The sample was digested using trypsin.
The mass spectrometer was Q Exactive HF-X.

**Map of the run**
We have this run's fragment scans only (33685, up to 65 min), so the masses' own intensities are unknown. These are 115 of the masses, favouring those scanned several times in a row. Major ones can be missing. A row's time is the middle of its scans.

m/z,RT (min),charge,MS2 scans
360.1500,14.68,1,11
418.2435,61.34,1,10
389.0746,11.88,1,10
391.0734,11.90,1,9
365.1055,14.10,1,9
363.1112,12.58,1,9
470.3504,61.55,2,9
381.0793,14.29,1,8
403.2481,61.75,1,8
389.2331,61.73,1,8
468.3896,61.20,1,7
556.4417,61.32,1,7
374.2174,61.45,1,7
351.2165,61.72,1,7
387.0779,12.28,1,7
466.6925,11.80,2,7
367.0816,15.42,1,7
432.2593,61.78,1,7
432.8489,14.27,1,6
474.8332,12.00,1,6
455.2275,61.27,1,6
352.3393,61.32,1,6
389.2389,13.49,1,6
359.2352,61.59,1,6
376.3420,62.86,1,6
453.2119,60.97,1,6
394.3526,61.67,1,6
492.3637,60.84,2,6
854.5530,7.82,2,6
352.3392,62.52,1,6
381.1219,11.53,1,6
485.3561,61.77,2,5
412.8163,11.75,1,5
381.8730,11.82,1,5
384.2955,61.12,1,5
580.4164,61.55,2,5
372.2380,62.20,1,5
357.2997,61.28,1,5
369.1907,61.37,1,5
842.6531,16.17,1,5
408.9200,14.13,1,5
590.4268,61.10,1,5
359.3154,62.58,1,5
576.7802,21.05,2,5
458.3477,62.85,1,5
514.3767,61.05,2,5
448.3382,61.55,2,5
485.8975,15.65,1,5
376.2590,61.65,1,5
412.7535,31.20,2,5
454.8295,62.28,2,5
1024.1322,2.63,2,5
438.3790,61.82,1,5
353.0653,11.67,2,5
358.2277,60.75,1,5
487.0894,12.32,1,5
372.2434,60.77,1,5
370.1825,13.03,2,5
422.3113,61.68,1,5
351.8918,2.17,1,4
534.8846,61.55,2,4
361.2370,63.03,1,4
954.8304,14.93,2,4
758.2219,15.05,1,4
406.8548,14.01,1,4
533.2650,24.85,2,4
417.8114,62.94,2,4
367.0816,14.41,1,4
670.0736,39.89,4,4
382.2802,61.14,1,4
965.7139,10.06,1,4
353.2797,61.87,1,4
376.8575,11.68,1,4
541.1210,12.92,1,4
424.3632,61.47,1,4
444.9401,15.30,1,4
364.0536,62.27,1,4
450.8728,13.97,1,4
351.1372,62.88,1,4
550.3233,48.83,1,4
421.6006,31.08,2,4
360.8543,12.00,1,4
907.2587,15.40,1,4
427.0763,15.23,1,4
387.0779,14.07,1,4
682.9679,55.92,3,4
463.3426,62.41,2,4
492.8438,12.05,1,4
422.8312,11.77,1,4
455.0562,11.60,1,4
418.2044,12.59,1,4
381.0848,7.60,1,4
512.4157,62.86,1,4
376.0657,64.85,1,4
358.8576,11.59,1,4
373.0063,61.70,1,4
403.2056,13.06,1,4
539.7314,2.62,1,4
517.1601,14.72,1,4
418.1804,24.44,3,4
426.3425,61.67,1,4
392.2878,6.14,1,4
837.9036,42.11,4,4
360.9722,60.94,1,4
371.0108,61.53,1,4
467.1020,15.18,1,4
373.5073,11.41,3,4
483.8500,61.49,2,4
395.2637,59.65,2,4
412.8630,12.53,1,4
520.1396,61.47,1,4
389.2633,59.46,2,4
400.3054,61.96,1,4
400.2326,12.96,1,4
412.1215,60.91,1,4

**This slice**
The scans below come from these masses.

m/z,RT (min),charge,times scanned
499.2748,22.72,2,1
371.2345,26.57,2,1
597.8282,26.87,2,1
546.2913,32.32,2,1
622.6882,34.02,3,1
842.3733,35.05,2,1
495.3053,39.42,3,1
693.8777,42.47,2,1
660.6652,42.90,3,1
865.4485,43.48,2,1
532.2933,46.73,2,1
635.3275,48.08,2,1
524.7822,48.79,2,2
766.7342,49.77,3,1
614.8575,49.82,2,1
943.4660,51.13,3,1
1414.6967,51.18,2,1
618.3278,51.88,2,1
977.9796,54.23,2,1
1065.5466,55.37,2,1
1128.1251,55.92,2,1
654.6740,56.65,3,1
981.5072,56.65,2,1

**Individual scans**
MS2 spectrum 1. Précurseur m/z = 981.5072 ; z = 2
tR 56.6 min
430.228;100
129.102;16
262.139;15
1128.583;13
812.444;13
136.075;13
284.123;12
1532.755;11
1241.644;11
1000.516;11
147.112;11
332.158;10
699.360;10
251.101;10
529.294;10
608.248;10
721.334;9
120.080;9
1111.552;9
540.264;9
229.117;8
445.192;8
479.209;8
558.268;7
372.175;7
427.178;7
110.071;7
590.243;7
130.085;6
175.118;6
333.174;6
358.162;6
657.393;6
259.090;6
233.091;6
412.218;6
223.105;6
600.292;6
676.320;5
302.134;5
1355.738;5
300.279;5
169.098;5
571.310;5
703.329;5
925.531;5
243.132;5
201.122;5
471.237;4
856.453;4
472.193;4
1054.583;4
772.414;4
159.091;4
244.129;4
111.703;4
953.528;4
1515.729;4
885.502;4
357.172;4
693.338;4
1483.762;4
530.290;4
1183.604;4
Leading candidate: YSVEELIQDLDKVPADK
Confidence: 0.99
Runners-up: none close
Fragment matches: 129.102 (y1-H2O) | 130.085 (y1-NH3) | 136.075 (immonium Y) | 147.112 (y1) | 169.098 (internal-PA) | 201.122 (internal-VE-CO) | 223.105 (a2) | 229.117 (internal-VE) | 233.091 (b2-H2O) | 243.132 (internal-EL) | 244.129 (y2-H2O) | 251.101 (b2) | 259.090 (internal-EE) | 262.139 (y2) | 284.123 (internal-PAD) | 332.158 (b3-H2O) | 333.174 (y3) | 357.172 (internal-IQD) | 372.175 (internal-EEL) | 412.218 (y4-H2O) | 430.228 (y4) | 445.192 (internal-SVEE) | 479.209 (b4) | 529.294 (y5) | 590.243 (b5-H2O) | 608.248 (b5) | 657.393 (y6) | 693.338 (a6) | 703.329 (b6-H2O) | 721.334 (b6) | 772.414 (y7) | 856.453 (y15²⁺) | 885.502 (y8) | 1000.516 (y9) | 1111.552 (y10-NH3) | 1128.583 (y10) | 1515.729 (b13-NH3) | 1532.755 (b13)

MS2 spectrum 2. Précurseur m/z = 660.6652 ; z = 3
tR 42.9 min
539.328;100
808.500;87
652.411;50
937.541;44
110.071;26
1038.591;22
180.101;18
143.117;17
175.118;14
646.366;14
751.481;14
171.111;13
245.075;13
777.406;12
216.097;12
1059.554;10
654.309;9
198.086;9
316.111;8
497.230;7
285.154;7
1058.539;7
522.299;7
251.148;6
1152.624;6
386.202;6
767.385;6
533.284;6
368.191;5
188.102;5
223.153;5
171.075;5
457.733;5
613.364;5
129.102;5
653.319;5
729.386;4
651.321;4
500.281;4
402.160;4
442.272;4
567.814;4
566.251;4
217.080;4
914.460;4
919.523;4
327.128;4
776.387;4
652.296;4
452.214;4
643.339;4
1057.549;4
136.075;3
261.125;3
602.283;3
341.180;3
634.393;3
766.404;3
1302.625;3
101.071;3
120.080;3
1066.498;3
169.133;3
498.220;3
Leading candidate: DEALHLTGTQHMLNLMR
Confidence: 0.99
Runners-up: none close
Fragment matches: 101.071 (immonium Q) | 110.071 (immonium H) | 175.118 (y1) | 217.080 (a2) | 245.075 (b2) | 316.111 (b3) | 457.733 (y7²⁺) | 533.284 (y4) | 566.251 (b5) | 602.283 (b11²⁺) | 646.366 (y5) | 651.321 (y11²⁺) | 767.385 (y13-H2O²⁺) | 776.387 (y13²⁺) | 777.406 (y6) | 914.460 (y7) | 1066.498 (b10)

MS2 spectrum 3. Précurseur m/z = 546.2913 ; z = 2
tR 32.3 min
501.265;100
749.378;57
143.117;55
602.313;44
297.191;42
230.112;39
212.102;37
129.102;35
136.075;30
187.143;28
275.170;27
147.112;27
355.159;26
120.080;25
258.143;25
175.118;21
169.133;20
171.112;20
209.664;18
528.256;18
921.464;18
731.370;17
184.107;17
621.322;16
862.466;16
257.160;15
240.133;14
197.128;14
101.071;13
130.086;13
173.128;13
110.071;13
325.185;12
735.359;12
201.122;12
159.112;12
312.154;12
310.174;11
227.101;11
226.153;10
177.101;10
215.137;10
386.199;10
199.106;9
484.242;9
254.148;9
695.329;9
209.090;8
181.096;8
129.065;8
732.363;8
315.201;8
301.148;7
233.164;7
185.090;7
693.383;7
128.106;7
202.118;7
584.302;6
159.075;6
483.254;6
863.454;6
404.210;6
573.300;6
Leading candidate: AGTLFTPEQK
Confidence: 0.99
Runners-up: none close
Fragment matches: 101.071 (a2) | 120.080 (immonium F) | 129.065 (b2) | 129.102 (y1-H2O) | 130.086 (y1-NH3) | 147.112 (y1) | 159.075 (internal-GT) | 171.112 (internal-TP-CO) | 181.096 (internal-TP-H2O) | 187.143 (internal-TL-CO) | 197.128 (internal-TL-H2O) | 199.106 (internal-TP) | 202.118 (a3) | 209.090 (internal-PE-H2O) | 212.102 (b3-H2O) | 215.137 (internal-TL) | 227.101 (internal-PE) | 230.112 (b3) | 257.160 (y2-H2O) | 258.143 (y2-NH3) | 275.170 (y2) | 325.185 (b4-H2O) | 355.159 (internal-PEQ) | 386.199 (y3-H2O) | 404.210 (y3) | 483.254 (y4-H2O) | 484.242 (y4-NH3) | 501.265 (y4) | 573.300 (b6-H2O) | 584.302 (y5-H2O) | 602.313 (y5) | 731.370 (y6-H2O) | 749.378 (y6) | 862.466 (y7)

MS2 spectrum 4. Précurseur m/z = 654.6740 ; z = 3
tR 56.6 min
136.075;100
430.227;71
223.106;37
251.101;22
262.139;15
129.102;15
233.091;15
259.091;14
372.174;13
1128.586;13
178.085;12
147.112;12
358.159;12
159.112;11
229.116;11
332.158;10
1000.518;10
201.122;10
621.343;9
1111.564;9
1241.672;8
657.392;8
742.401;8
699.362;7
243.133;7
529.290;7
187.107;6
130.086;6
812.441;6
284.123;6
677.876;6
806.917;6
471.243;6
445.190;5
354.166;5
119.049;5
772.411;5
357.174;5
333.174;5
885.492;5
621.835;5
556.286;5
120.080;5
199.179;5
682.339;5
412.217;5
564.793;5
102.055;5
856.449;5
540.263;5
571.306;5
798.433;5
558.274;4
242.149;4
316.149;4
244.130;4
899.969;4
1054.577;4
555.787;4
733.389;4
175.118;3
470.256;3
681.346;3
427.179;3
The same neutral mass as scan 1, at another charge and at about the same time. Shared peaks include scan 1's y4, y5, y6, y7, y8, y9, y10 and y15²⁺.
Leading candidate: YSVEELIQDLDKVPADK
Confidence: 0.99
Runners-up: none close
Fragment matches: 102.055 (immonium E) | 129.102 (y1-H2O) | 130.086 (y1-NH3) | 136.075 (immonium Y) | 147.112 (y1) | 159.112 (internal-SV-CO) | 187.107 (internal-SV) | 201.122 (internal-VE-CO) | 223.106 (a2) | 229.116 (internal-VE) | 233.091 (b2-H2O) | 242.149 (internal-IQ) | 243.133 (internal-EL) | 244.130 (y2-H2O) | 251.101 (b2) | 259.091 (internal-EE) | 262.139 (y2) | 284.123 (internal-PAD) | 316.149 (y3-NH3) | 332.158 (b3-H2O) | 333.174 (y3) | 354.166 (internal-EEL-H2O) | 357.174 (internal-IQD) | 358.159 (internal-VEE) | 372.174 (internal-EEL) | 412.217 (y4-H2O) | 430.227 (y4) | 445.190 (internal-SVEE) | 470.256 (internal-LIQD) | 471.243 (internal-VEEL) | 529.290 (y5) | 555.787 (y10-H2O²⁺) | 556.286 (y10-NH3²⁺) | 564.793 (y10²⁺) | 571.306 (y15³⁺) | 621.343 (y11²⁺) | 657.392 (y6) | 677.876 (y12²⁺) | 733.389 (y13-H2O²⁺) | 742.401 (y13²⁺) | 772.411 (y7) | 806.917 (y14²⁺) | 856.449 (y15²⁺) | 885.492 (y8) | 899.969 (y16²⁺) | 1000.518 (y9) | 1111.564 (y10-NH3) | 1128.586 (y10) | 1241.672 (y11)

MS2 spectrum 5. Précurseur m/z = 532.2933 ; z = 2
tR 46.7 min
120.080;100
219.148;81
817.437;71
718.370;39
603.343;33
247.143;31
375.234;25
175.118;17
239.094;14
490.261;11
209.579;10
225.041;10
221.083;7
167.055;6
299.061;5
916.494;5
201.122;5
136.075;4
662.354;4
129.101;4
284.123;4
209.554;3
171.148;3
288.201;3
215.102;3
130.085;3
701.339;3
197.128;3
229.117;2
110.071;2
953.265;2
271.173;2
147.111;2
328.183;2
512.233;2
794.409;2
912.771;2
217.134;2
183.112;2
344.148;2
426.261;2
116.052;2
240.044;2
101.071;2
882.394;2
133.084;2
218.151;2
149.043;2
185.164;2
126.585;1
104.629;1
Leading candidate: FVVDIDSLR
Confidence: 0.99
Runners-up: none close
Fragment matches: 120.080 (immonium F) | 175.118 (y1) | 183.112 (internal-SL-H2O) | 201.122 (internal-SL) | 215.102 (internal-VD) | 219.148 (a2) | 229.117 (internal-DI) | 247.143 (b2) | 271.173 (y2-NH3) | 288.201 (y2) | 328.183 (internal-VDI) | 375.234 (y3) | 490.261 (y4) | 603.343 (y5) | 701.339 (y6-NH3) | 718.370 (y6) | 817.437 (y7)

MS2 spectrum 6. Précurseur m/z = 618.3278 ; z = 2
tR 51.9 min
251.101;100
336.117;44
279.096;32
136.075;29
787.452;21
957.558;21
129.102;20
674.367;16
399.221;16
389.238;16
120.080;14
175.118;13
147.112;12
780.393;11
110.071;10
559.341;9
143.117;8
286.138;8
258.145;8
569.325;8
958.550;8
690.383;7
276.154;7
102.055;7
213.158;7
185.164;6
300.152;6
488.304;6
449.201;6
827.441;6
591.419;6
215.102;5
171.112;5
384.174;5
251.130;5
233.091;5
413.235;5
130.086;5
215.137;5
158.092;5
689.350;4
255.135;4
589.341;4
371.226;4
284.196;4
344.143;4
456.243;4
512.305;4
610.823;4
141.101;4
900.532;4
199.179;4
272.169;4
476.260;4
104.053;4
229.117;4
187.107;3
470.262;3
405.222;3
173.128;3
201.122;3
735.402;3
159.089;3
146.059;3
Leading candidate: unknown

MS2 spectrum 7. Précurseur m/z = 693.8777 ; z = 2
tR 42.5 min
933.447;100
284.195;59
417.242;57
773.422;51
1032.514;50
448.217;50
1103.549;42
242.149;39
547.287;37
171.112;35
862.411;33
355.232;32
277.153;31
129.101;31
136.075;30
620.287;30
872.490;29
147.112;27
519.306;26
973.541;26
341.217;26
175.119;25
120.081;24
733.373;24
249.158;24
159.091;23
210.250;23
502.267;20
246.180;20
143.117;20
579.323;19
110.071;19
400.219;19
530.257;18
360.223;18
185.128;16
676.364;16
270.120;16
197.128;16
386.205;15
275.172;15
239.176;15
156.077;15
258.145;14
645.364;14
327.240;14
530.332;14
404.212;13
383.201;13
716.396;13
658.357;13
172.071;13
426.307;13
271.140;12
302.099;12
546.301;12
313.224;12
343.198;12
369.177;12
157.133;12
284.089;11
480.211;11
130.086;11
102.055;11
Leading candidate: LGIAVAELTDEQK
Confidence: 0.99
Runners-up: none close
Fragment matches: 102.055 (immonium E) | 129.101 (y1-H2O) | 130.086 (y1-NH3) | 143.117 (a2) | 147.112 (y1) | 171.112 (b2) | 242.149 (internal-GIA) | 258.145 (y2-NH3) | 275.172 (y2) | 284.195 (b3) | 327.240 (a4) | 341.217 (internal-GIAV) | 355.232 (b4) | 386.205 (y3-H2O) | 404.212 (y3) | 620.287 (y5) | 733.373 (y6) | 862.411 (y7) | 933.447 (y8) | 1032.514 (y9) | 1103.549 (y10)
Likely also present: EGDLTVGAVLSGNR (2+), giving 175.119 (y1) | 302.099 (b3) | 546.301 (y5) | 645.364 (y6) | 716.396 (y7) | 773.422 (y8) | 872.490 (y9) | 973.541 (y10)

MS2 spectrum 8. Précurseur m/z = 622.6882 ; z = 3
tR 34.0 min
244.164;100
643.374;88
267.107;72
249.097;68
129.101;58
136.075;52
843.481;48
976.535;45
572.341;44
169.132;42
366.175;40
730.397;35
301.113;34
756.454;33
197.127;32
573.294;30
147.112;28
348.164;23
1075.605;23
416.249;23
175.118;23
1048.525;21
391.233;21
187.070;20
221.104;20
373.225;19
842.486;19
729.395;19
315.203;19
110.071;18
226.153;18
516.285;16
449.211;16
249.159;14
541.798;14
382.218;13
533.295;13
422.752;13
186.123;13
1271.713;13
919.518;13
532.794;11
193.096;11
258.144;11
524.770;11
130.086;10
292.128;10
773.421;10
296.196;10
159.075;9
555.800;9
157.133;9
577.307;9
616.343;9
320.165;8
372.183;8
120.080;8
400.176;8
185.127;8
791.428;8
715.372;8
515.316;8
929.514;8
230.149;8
Leading candidate: EHVTKPVVGYIAGVTAPK
Confidence: 0.99
Runners-up: none close
Fragment matches: 110.071 (immonium H) | 129.101 (y1-H2O) | 130.086 (y1-NH3) | 136.075 (immonium Y) | 147.112 (y1) | 157.133 (internal-IA-CO) | 169.132 (internal-PV-CO) | 185.127 (internal-IA) | 197.127 (internal-PV) | 226.153 (y2-H2O) | 230.149 (internal-TK) | 244.164 (y2) | 249.097 (b2-H2O) | 249.159 (y5-H2O²⁺) | 258.144 (internal-GVT) | 267.107 (b2) | 296.196 (internal-PVV) | 315.203 (y3) | 348.164 (b3-H2O) | 366.175 (b3) | 416.249 (y4) | 449.211 (b4-H2O) | 515.316 (y5) | 555.800 (b10²⁺) | 572.341 (y6) | 577.307 (b5-H2O) | 643.374 (y7) | 756.454 (y8) | 773.421 (b7-H2O) | 791.428 (b7) | 919.518 (y9) | 929.514 (b9-H2O) | 976.535 (y10) | 1075.605 (y11) | 1271.713 (y13)

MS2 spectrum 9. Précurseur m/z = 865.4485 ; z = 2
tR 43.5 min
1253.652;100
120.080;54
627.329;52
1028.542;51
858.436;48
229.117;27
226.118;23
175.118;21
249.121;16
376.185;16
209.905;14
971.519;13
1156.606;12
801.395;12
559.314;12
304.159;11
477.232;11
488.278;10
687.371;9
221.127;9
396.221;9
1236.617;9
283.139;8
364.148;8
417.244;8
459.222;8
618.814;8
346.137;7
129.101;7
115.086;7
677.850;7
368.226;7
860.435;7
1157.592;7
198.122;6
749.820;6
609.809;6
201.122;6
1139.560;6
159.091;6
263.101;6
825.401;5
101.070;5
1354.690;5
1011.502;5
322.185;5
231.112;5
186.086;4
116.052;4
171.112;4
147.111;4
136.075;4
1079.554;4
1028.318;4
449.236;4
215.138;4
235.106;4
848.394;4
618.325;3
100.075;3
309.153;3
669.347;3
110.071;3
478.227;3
Leading candidate: LDFTPQGLGNQAAIER
Confidence: 0.99
Runners-up: none close
Fragment matches: 101.070 (immonium Q) | 120.080 (immonium F) | 171.112 (internal-GL) | 175.118 (y1) | 186.086 (internal-QG) | 198.122 (internal-PQ-CO) | 201.122 (a2) | 221.127 (internal-FT-CO) | 226.118 (internal-PQ) | 229.117 (b2) | 231.112 (internal-FT-H2O) | 235.106 (internal-DF-CO) | 249.121 (internal-FT) | 263.101 (internal-DF) | 283.139 (internal-PQG) | 304.159 (y2) | 346.137 (internal-DFT-H2O) | 364.148 (internal-DFT) | 376.185 (b3) | 396.221 (internal-PQGL) | 417.244 (y3) | 449.236 (a4) | 459.222 (b4-H2O) | 477.232 (b4) | 488.278 (y4) | 559.314 (y5) | 618.325 (y12-H2O²⁺) | 618.814 (y12-NH3²⁺) | 627.329 (y12²⁺) | 669.347 (y13-NH3²⁺) | 677.850 (y13²⁺) | 687.371 (y6) | 858.436 (y8) | 971.519 (y9) | 1011.502 (y10-NH3) | 1028.542 (y10) | 1139.560 (y11-NH3) | 1156.606 (y11) | 1236.617 (y12-NH3) | 1253.652 (y12) | 1354.690 (y13)

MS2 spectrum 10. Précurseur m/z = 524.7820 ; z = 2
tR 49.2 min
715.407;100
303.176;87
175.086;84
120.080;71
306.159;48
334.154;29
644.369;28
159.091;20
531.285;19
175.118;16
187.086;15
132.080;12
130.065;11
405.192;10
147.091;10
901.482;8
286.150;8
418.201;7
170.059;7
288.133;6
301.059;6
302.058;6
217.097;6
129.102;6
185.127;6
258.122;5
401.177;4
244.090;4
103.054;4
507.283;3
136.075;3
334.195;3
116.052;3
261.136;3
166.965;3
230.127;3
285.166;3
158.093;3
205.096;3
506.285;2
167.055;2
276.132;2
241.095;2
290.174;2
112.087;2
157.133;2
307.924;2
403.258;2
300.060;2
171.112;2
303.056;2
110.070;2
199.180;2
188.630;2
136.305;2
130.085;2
Leading candidate: FWALLDQR
Confidence: 0.99
Runners-up: none close
Fragment matches: 112.087 (immonium R-NH3) | 120.080 (immonium F) | 157.133 (internal-AL-CO) | 158.093 (y1-NH3) | 159.091 (immonium W) | 175.118 (y1) | 185.127 (internal-AL) | 230.127 (internal-WA-CO) | 244.090 (internal-DQ) | 258.122 (internal-WA) | 285.166 (y2-H2O) | 286.150 (y2-NH3) | 303.176 (y2) | 306.159 (a2) | 334.154 (b2) | 401.177 (y3-NH3) | 405.192 (b3) | 418.201 (y3) | 531.285 (y4) | 644.369 (y5) | 715.407 (y6) | 901.482 (y7)

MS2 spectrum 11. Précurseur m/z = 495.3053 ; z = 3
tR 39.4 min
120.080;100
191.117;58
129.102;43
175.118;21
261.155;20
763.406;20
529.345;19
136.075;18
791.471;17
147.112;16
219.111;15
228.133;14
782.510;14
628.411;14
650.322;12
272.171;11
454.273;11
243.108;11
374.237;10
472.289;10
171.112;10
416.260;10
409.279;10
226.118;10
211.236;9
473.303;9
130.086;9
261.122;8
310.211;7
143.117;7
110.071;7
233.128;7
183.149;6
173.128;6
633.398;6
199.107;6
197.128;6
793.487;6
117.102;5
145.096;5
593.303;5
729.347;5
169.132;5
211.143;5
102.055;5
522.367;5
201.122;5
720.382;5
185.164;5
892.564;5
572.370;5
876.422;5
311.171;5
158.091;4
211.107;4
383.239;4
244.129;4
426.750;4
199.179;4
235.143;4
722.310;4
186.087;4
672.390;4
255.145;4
Leading candidate: AFANGLKPIVVINK
Confidence: 0.99
Runners-up: none close
Fragment matches: 120.080 (immonium F) | 129.102 (y1-H2O) | 130.086 (y1-NH3) | 147.112 (y1) | 191.117 (a2) | 219.111 (b2) | 243.108 (internal-ANG) | 244.129 (y2-NH3) | 261.155 (y2) | 310.211 (internal-PIV) | 374.237 (y3) | 383.239 (y7-NH3²⁺) | 409.279 (internal-PIVV) | 473.303 (y4) | 572.370 (y5) | 633.398 (y12²⁺) | 782.510 (y7)

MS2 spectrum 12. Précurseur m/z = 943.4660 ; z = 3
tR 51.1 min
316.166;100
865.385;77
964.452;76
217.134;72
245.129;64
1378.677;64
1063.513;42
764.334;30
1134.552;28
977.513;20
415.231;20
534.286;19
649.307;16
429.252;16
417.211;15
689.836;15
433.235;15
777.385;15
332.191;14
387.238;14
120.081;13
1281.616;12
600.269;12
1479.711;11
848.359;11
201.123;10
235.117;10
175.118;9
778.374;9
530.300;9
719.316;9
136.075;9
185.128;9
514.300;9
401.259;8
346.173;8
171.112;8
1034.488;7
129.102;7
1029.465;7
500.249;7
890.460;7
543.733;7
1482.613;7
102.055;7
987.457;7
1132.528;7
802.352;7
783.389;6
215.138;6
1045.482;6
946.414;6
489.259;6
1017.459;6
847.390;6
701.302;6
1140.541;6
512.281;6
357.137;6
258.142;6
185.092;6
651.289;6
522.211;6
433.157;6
Leading candidate: MIAITTTSGTGSEVTPFAVVTDDTTGQK
Confidence: 0.99
Runners-up: none close
Fragment matches: 102.055 (immonium E) | 120.081 (immonium F) | 129.102 (y1-H2O) | 171.112 (internal-AV) | 185.128 (internal-IA) | 201.123 (internal-VT) | 215.138 (internal-IT) | 217.134 (a2) | 245.129 (b2) | 258.142 (y2-NH3) | 316.166 (b3) | 332.191 (y3) | 346.173 (internal-TPF) | 415.231 (y4-H2O) | 417.211 (internal-TPFA) | 429.252 (b4) | 433.235 (y4) | 512.281 (b5-H2O) | 514.300 (internal-PFAVV) | 530.300 (b5) | 534.286 (y5) | 649.307 (y6) | 689.836 (y13²⁺) | 764.334 (y7) | 847.390 (y8-H2O) | 848.359 (y8-NH3) | 865.385 (y8) | 964.452 (y9) | 1034.488 (b11) | 1063.513 (y10) | 1134.552 (y11) | 1281.616 (y12) | 1378.677 (y13) | 1479.711 (y14)

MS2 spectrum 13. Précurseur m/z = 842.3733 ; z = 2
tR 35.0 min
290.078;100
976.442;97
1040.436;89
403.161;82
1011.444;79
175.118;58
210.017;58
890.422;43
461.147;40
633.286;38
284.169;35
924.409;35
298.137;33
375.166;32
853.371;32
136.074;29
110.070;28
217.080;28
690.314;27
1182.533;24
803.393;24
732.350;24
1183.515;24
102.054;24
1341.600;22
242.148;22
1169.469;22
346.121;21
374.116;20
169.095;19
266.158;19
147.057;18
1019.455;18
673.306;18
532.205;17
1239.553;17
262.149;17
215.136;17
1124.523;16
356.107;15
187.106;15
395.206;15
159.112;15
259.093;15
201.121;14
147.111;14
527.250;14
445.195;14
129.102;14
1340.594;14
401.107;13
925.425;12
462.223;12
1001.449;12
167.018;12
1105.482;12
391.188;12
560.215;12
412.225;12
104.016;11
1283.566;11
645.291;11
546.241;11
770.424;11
Leading candidate: VSEEDISAYYDQHK
Confidence: 0.90
Runners-up: none close
Fragment matches: 102.054 (immonium E) | 110.070 (immonium H) | 129.102 (y1-H2O) | 136.074 (immonium Y) | 147.111 (y1) | 159.112 (a2) | 169.095 (b2-H2O) | 187.106 (b2) | 266.158 (y2-H2O) | 284.169 (y2) | 298.137 (b3-H2O) | 346.121 (internal-SEE) | 356.107 (internal-EED-H2O) | 374.116 (internal-EED) | 395.206 (y3-NH3) | 412.225 (y3) | 445.195 (b4) | 461.147 (internal-SEED) | 527.250 (y4) | 560.215 (b5) | 673.306 (b6) | 690.314 (y5) | 853.371 (y6) | 924.409 (y7) | 1011.444 (y8) | 1124.523 (y9) | 1239.553 (y10)

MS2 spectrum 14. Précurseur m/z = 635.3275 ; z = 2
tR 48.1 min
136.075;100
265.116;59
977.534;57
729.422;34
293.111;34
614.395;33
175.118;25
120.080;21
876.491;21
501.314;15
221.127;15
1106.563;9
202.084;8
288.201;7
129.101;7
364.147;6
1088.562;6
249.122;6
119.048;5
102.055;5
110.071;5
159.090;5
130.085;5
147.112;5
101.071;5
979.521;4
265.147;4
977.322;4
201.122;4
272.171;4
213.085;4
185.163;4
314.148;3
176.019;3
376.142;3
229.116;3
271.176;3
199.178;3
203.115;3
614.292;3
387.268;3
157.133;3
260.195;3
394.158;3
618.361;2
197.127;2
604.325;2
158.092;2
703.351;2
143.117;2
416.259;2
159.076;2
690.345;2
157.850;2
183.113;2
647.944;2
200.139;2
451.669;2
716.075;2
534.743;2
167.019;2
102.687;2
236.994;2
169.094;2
Leading candidate: YETFDINVLR
Confidence: 0.99
Runners-up: none close
Fragment matches: 102.055 (immonium E) | 120.080 (immonium F) | 136.075 (immonium Y) | 158.092 (y1-NH3) | 175.118 (y1) | 201.122 (internal-DI-CO) | 221.127 (internal-TF-CO) | 229.116 (internal-DI) | 249.122 (internal-TF) | 265.116 (a2) | 271.176 (y2-NH3) | 288.201 (y2) | 293.111 (b2) | 364.147 (internal-TFD) | 387.268 (y3) | 394.158 (b3) | 501.314 (y4) | 614.395 (y5) | 729.422 (y6) | 876.491 (y7) | 977.534 (y8) | 1088.562 (y9-H2O)

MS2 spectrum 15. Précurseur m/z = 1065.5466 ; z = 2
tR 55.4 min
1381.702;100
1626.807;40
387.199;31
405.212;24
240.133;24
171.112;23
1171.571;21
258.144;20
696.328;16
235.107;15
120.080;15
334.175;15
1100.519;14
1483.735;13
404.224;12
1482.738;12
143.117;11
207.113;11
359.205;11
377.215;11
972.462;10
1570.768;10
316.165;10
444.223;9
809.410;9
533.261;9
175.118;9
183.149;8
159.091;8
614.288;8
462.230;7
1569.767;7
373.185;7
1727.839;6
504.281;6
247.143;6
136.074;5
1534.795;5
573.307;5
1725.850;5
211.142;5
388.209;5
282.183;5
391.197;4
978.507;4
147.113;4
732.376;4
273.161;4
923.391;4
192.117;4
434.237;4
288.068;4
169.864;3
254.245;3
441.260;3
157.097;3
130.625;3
Leading candidate: AVSFVGSTPIAQYIYETGAR
Confidence: 0.99
Runners-up: none close
Fragment matches: 120.080 (immonium F) | 136.074 (immonium Y) | 143.117 (a2) | 157.097 (internal-VG) | 171.112 (b2) | 175.118 (y1) | 183.149 (internal-PI-CO) | 207.113 (internal-SF-CO) | 211.142 (internal-PI) | 235.107 (internal-SF) | 240.133 (b3-H2O) | 247.143 (internal-FV) | 258.144 (b3) | 316.165 (internal-VSF-H2O) | 334.175 (internal-VSF) | 377.215 (a4) | 387.199 (b4-H2O) | 391.197 (internal-SFVG) | 404.224 (y4) | 405.212 (b4) | 504.281 (b5) | 533.261 (y5) | 696.328 (y6) | 809.410 (y7) | 972.462 (y8) | 1100.519 (y9) | 1171.571 (y10) | 1381.702 (y12) | 1482.738 (y13) | 1483.735 (y13 iso1) | 1569.767 (y14) | 1570.768 (y14 iso1) | 1626.807 (y15) | 1725.850 (y16)

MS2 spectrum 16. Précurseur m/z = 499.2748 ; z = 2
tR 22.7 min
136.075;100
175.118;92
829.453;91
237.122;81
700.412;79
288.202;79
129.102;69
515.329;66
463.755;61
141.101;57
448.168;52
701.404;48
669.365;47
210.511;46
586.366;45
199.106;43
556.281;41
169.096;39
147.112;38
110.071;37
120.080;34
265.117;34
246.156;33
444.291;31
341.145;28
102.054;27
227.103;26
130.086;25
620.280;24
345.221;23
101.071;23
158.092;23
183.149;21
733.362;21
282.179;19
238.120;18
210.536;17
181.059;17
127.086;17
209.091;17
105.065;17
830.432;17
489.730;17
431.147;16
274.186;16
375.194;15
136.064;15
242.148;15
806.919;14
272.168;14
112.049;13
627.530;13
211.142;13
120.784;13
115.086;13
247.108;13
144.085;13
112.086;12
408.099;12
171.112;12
Leading candidate: APENAAVAVR
Confidence: 0.99
Runners-up: none close
Fragment matches: 102.054 (immonium E) | 112.086 (immonium R-NH3) | 141.101 (a2) | 158.092 (y1-NH3) | 169.096 (b2) | 175.118 (y1) | 242.148 (internal-AAV) | 274.186 (y2) | 341.145 (internal-PEN) | 345.221 (y3) | 444.291 (y4) | 463.755 (y9²⁺) | 515.329 (y5) | 586.366 (y6) | 700.412 (y7) | 829.453 (y8)

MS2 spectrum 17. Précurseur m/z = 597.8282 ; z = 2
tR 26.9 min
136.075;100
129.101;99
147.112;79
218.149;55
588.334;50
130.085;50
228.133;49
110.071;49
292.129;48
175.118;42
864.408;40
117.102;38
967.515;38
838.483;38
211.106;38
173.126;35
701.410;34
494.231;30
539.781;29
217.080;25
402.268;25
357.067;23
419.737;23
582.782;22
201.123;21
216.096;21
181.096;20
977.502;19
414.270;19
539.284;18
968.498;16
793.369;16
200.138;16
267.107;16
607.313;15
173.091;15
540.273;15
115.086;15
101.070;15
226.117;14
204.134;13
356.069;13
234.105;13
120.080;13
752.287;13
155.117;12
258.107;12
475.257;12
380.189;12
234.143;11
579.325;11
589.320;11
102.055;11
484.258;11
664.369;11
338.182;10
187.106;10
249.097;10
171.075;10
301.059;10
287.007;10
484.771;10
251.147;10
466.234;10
Leading candidate: EQVHIEQIAK
Confidence: 0.45
Runners-up: EQHVIEQIAK (0.30)
These differ by one swap of neighbours.
Fragment matches under the best match: 101.070 (immonium Q) | 102.055 (a1) | 110.071 (immonium H) | 129.101 (y1-H2O) | 130.085 (y1-NH3) | 147.112 (y1) | 200.138 (y2-H2O) | 201.123 (y2-NH3) | 218.149 (y2) | 258.107 (b2) | 380.189 (internal-HIE) | 419.737 (y7²⁺) | 466.234 (a4) | 494.231 (b4) | 588.334 (y5) | 589.320 (parent-NH3²⁺) | 607.313 (b5) | 701.410 (y6) | 838.483 (y7) | 864.408 (b7) | 977.502 (b8)

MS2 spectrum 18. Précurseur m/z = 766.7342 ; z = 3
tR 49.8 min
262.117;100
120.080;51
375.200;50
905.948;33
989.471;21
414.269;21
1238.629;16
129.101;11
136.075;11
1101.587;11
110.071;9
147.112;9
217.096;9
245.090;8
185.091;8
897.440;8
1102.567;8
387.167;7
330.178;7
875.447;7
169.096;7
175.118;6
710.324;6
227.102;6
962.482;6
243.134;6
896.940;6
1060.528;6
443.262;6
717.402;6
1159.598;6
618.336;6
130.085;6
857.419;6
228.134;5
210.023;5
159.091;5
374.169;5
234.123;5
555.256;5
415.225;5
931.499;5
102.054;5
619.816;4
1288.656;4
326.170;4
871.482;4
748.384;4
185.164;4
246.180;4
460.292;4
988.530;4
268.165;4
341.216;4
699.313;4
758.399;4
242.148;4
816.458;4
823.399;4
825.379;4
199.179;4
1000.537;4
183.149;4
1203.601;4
Leading candidate: FNLLPSMASVHTELENTPAVK
Confidence: 0.99
Runners-up: none close
Fragment matches: 102.054 (immonium E) | 110.071 (immonium H) | 120.080 (immonium F) | 129.101 (y1-H2O) | 130.085 (y1-NH3) | 147.112 (y1) | 169.096 (internal-PA) | 185.091 (internal-PS) | 228.134 (internal-NL) | 234.123 (a2) | 243.134 (internal-EL) | 245.090 (b2-NH3) | 246.180 (y2) | 262.117 (b2) | 268.165 (internal-PAV) | 341.216 (internal-NLL) | 375.200 (b3) | 387.167 (internal-PSMA) | 414.269 (y4) | 619.816 (y11²⁺) | 748.384 (y14²⁺) | 758.399 (y7) | 857.419 (y16²⁺) | 871.482 (y8) | 896.940 (y17-H2O²⁺) | 897.440 (y17-NH3²⁺) | 905.948 (y17²⁺) | 962.482 (y18²⁺) | 1238.629 (y11)

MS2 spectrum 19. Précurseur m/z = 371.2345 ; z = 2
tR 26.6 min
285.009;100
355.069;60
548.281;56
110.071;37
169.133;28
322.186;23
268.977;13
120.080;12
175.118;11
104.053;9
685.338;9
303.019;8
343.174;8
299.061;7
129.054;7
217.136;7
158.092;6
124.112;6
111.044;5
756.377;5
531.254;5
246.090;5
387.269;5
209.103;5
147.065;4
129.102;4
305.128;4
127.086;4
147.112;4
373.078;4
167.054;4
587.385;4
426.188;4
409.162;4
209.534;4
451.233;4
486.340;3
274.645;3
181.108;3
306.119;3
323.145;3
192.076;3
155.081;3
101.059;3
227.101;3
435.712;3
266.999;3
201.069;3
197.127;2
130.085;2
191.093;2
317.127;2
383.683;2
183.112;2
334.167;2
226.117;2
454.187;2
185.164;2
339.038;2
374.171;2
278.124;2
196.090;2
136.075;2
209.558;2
Leading candidate: GPTVLVR
Confidence: 0.90
Runners-up: none close
Fragment matches: 127.086 (a2) | 155.081 (b2) | 158.092 (y1-NH3) | 175.118 (y1) | 387.269 (y3) | 486.340 (y4) | 587.385 (y5)

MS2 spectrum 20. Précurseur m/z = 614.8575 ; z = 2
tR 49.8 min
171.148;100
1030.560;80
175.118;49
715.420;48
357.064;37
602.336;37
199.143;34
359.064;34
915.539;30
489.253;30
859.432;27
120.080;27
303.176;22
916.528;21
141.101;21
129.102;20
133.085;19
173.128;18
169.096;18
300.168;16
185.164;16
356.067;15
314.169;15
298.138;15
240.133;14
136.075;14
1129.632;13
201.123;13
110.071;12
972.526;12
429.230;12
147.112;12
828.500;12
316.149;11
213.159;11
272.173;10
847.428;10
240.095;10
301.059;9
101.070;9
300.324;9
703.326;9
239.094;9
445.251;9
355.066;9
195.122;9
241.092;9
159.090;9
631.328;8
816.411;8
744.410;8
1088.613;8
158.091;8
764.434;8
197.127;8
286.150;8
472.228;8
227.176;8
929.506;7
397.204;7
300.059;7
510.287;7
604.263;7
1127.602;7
Leading candidate: VVDSLLIWQR
Confidence: 0.99
Runners-up: none close
Fragment matches: 101.070 (immonium Q) | 158.091 (y1-NH3) | 159.090 (immonium W) | 171.148 (a2) | 173.128 (internal-SL-CO) | 175.118 (y1) | 199.143 (b2) | 201.123 (internal-SL) | 227.176 (internal-LL) | 272.173 (internal-IW-CO) | 286.150 (y2-NH3) | 298.138 (internal-DSL-H2O) | 300.168 (internal-IW) | 303.176 (y2) | 314.169 (b3) | 316.149 (internal-DSL) | 429.230 (internal-DSLL) | 472.228 (y3-NH3) | 489.253 (y3) | 602.336 (y4) | 715.420 (y5) | 828.500 (y6) | 915.539 (y7) | 1030.560 (y8) | 1129.632 (y9)

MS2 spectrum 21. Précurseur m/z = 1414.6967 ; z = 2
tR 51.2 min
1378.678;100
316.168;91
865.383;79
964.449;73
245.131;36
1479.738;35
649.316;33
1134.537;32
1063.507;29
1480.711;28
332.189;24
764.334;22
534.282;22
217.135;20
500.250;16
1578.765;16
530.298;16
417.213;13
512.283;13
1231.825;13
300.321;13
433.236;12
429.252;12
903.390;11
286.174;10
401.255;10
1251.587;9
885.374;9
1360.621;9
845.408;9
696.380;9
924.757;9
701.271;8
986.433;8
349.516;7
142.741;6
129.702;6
The same neutral mass as scan 12, in a different charge state and at about the same time. The peaks in common include that scan's y6, y7, y8, y9, y10, y11, y13 and y14.
Leading candidate: MIAITTTSGTGSEVTPFAVVTDDTTGQK
Confidence: 0.99
Runners-up: none close
Fragment matches: 217.135 (a2) | 245.131 (b2) | 286.174 (internal-AIT) | 316.168 (b3) | 332.189 (y3) | 401.255 (a4) | 417.213 (internal-TPFA) | 429.252 (b4) | 433.236 (y4) | 512.283 (b5-H2O) | 530.298 (b5) | 534.282 (y5) | 649.316 (y6) | 764.334 (y7) | 845.408 (y16-H2O²⁺) | 865.383 (y8) | 964.449 (y9) | 1063.507 (y10) | 1134.537 (y11) | 1378.678 (y13) | 1479.738 (y14) | 1578.765 (y15)

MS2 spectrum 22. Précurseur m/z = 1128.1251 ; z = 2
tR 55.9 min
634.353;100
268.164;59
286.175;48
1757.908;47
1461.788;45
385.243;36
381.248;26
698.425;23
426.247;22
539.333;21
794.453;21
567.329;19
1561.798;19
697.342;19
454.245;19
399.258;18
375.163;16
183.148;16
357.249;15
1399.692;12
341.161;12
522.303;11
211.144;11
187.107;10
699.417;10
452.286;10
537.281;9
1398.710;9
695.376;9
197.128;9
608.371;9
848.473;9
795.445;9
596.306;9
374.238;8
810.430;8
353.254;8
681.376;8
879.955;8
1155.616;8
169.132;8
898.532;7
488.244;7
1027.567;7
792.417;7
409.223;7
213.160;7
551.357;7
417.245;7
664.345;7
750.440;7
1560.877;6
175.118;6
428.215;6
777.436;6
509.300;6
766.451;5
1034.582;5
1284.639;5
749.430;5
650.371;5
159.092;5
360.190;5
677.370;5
Leading candidate: VSVVIPVYNEQESLPALLER
Confidence: 0.90
Runners-up: none close
Fragment matches: 175.118 (y1) | 187.107 (b2) | 268.164 (b3-H2O) | 286.175 (b3) | 357.249 (a4) | 360.190 (internal-PVY) | 385.243 (b4) | 399.258 (internal-SVVI) | 417.245 (y3) | 698.425 (y6) | 898.532 (y8) | 1027.567 (y9) | 1155.616 (y10) | 1398.710 (y12) | 1561.798 (y13) | 1757.908 (y15)

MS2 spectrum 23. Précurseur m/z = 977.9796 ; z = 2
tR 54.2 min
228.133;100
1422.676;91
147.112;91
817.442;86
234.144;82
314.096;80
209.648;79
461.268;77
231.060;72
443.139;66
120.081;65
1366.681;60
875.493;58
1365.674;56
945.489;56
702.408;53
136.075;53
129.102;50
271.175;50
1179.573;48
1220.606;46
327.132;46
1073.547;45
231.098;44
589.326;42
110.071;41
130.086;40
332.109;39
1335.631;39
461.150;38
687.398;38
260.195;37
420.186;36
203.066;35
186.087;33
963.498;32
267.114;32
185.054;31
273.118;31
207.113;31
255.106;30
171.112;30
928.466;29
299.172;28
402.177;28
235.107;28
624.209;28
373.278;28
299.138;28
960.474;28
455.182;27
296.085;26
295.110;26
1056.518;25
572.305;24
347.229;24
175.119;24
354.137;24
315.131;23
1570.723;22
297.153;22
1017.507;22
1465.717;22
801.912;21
Leading candidate: IGGASFSDFQQDLQNLSK
Confidence: 0.99
Runners-up: none close
Fragment matches: 120.081 (immonium F) | 129.102 (y1-H2O) | 130.086 (y1-NH3) | 147.112 (y1) | 171.112 (b2) | 186.087 (internal-GGA) | 228.133 (b3) | 234.144 (y2) | 271.175 (a4) | 273.118 (internal-GGAS) | 299.172 (b4) | 347.229 (y3) | 461.268 (y4) | 572.305 (y5-NH3) | 589.326 (y5) | 702.408 (y6) | 817.442 (y7) | 928.466 (y8-NH3) | 945.489 (y8) | 1056.518 (y9-NH3) | 1073.547 (y9) | 1220.606 (y10) | 1335.631 (y11) | 1422.676 (y12)

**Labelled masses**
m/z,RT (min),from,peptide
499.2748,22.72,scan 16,APENAAVAVR
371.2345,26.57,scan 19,GPTVLVR
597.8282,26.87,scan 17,EQVHIEQIAK (only a guess)
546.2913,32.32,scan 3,AGTLFTPEQK
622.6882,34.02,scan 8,EHVTKPVVGYIAGVTAPK
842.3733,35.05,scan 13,VSEEDISAYYDQHK
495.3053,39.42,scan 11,AFANGLKPIVVINK
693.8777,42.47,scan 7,LGIAVAELTDEQK
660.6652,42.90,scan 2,DEALHLTGTQHMLNLMR
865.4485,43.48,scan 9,LDFTPQGLGNQAAIER
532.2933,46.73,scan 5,FVVDIDSLR
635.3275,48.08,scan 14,YETFDINVLR
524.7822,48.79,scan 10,FWALLDQR
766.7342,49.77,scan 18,FNLLPSMASVHTELENTPAVK
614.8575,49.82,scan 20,VVDSLLIWQR
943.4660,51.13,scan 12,MIAITTTSGTGSEVTPFAVVTDDTTGQK
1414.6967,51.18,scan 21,MIAITTTSGTGSEVTPFAVVTDDTTGQK
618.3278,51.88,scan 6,not assigned
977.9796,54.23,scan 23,IGGASFSDFQQDLQNLSK
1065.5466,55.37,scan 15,AVSFVGSTPIAQYIYETGAR
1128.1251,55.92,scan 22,VSVVIPVYNEQESLPALLER
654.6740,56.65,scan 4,YSVEELIQDLDKVPADK
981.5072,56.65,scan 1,YSVEELIQDLDKVPADK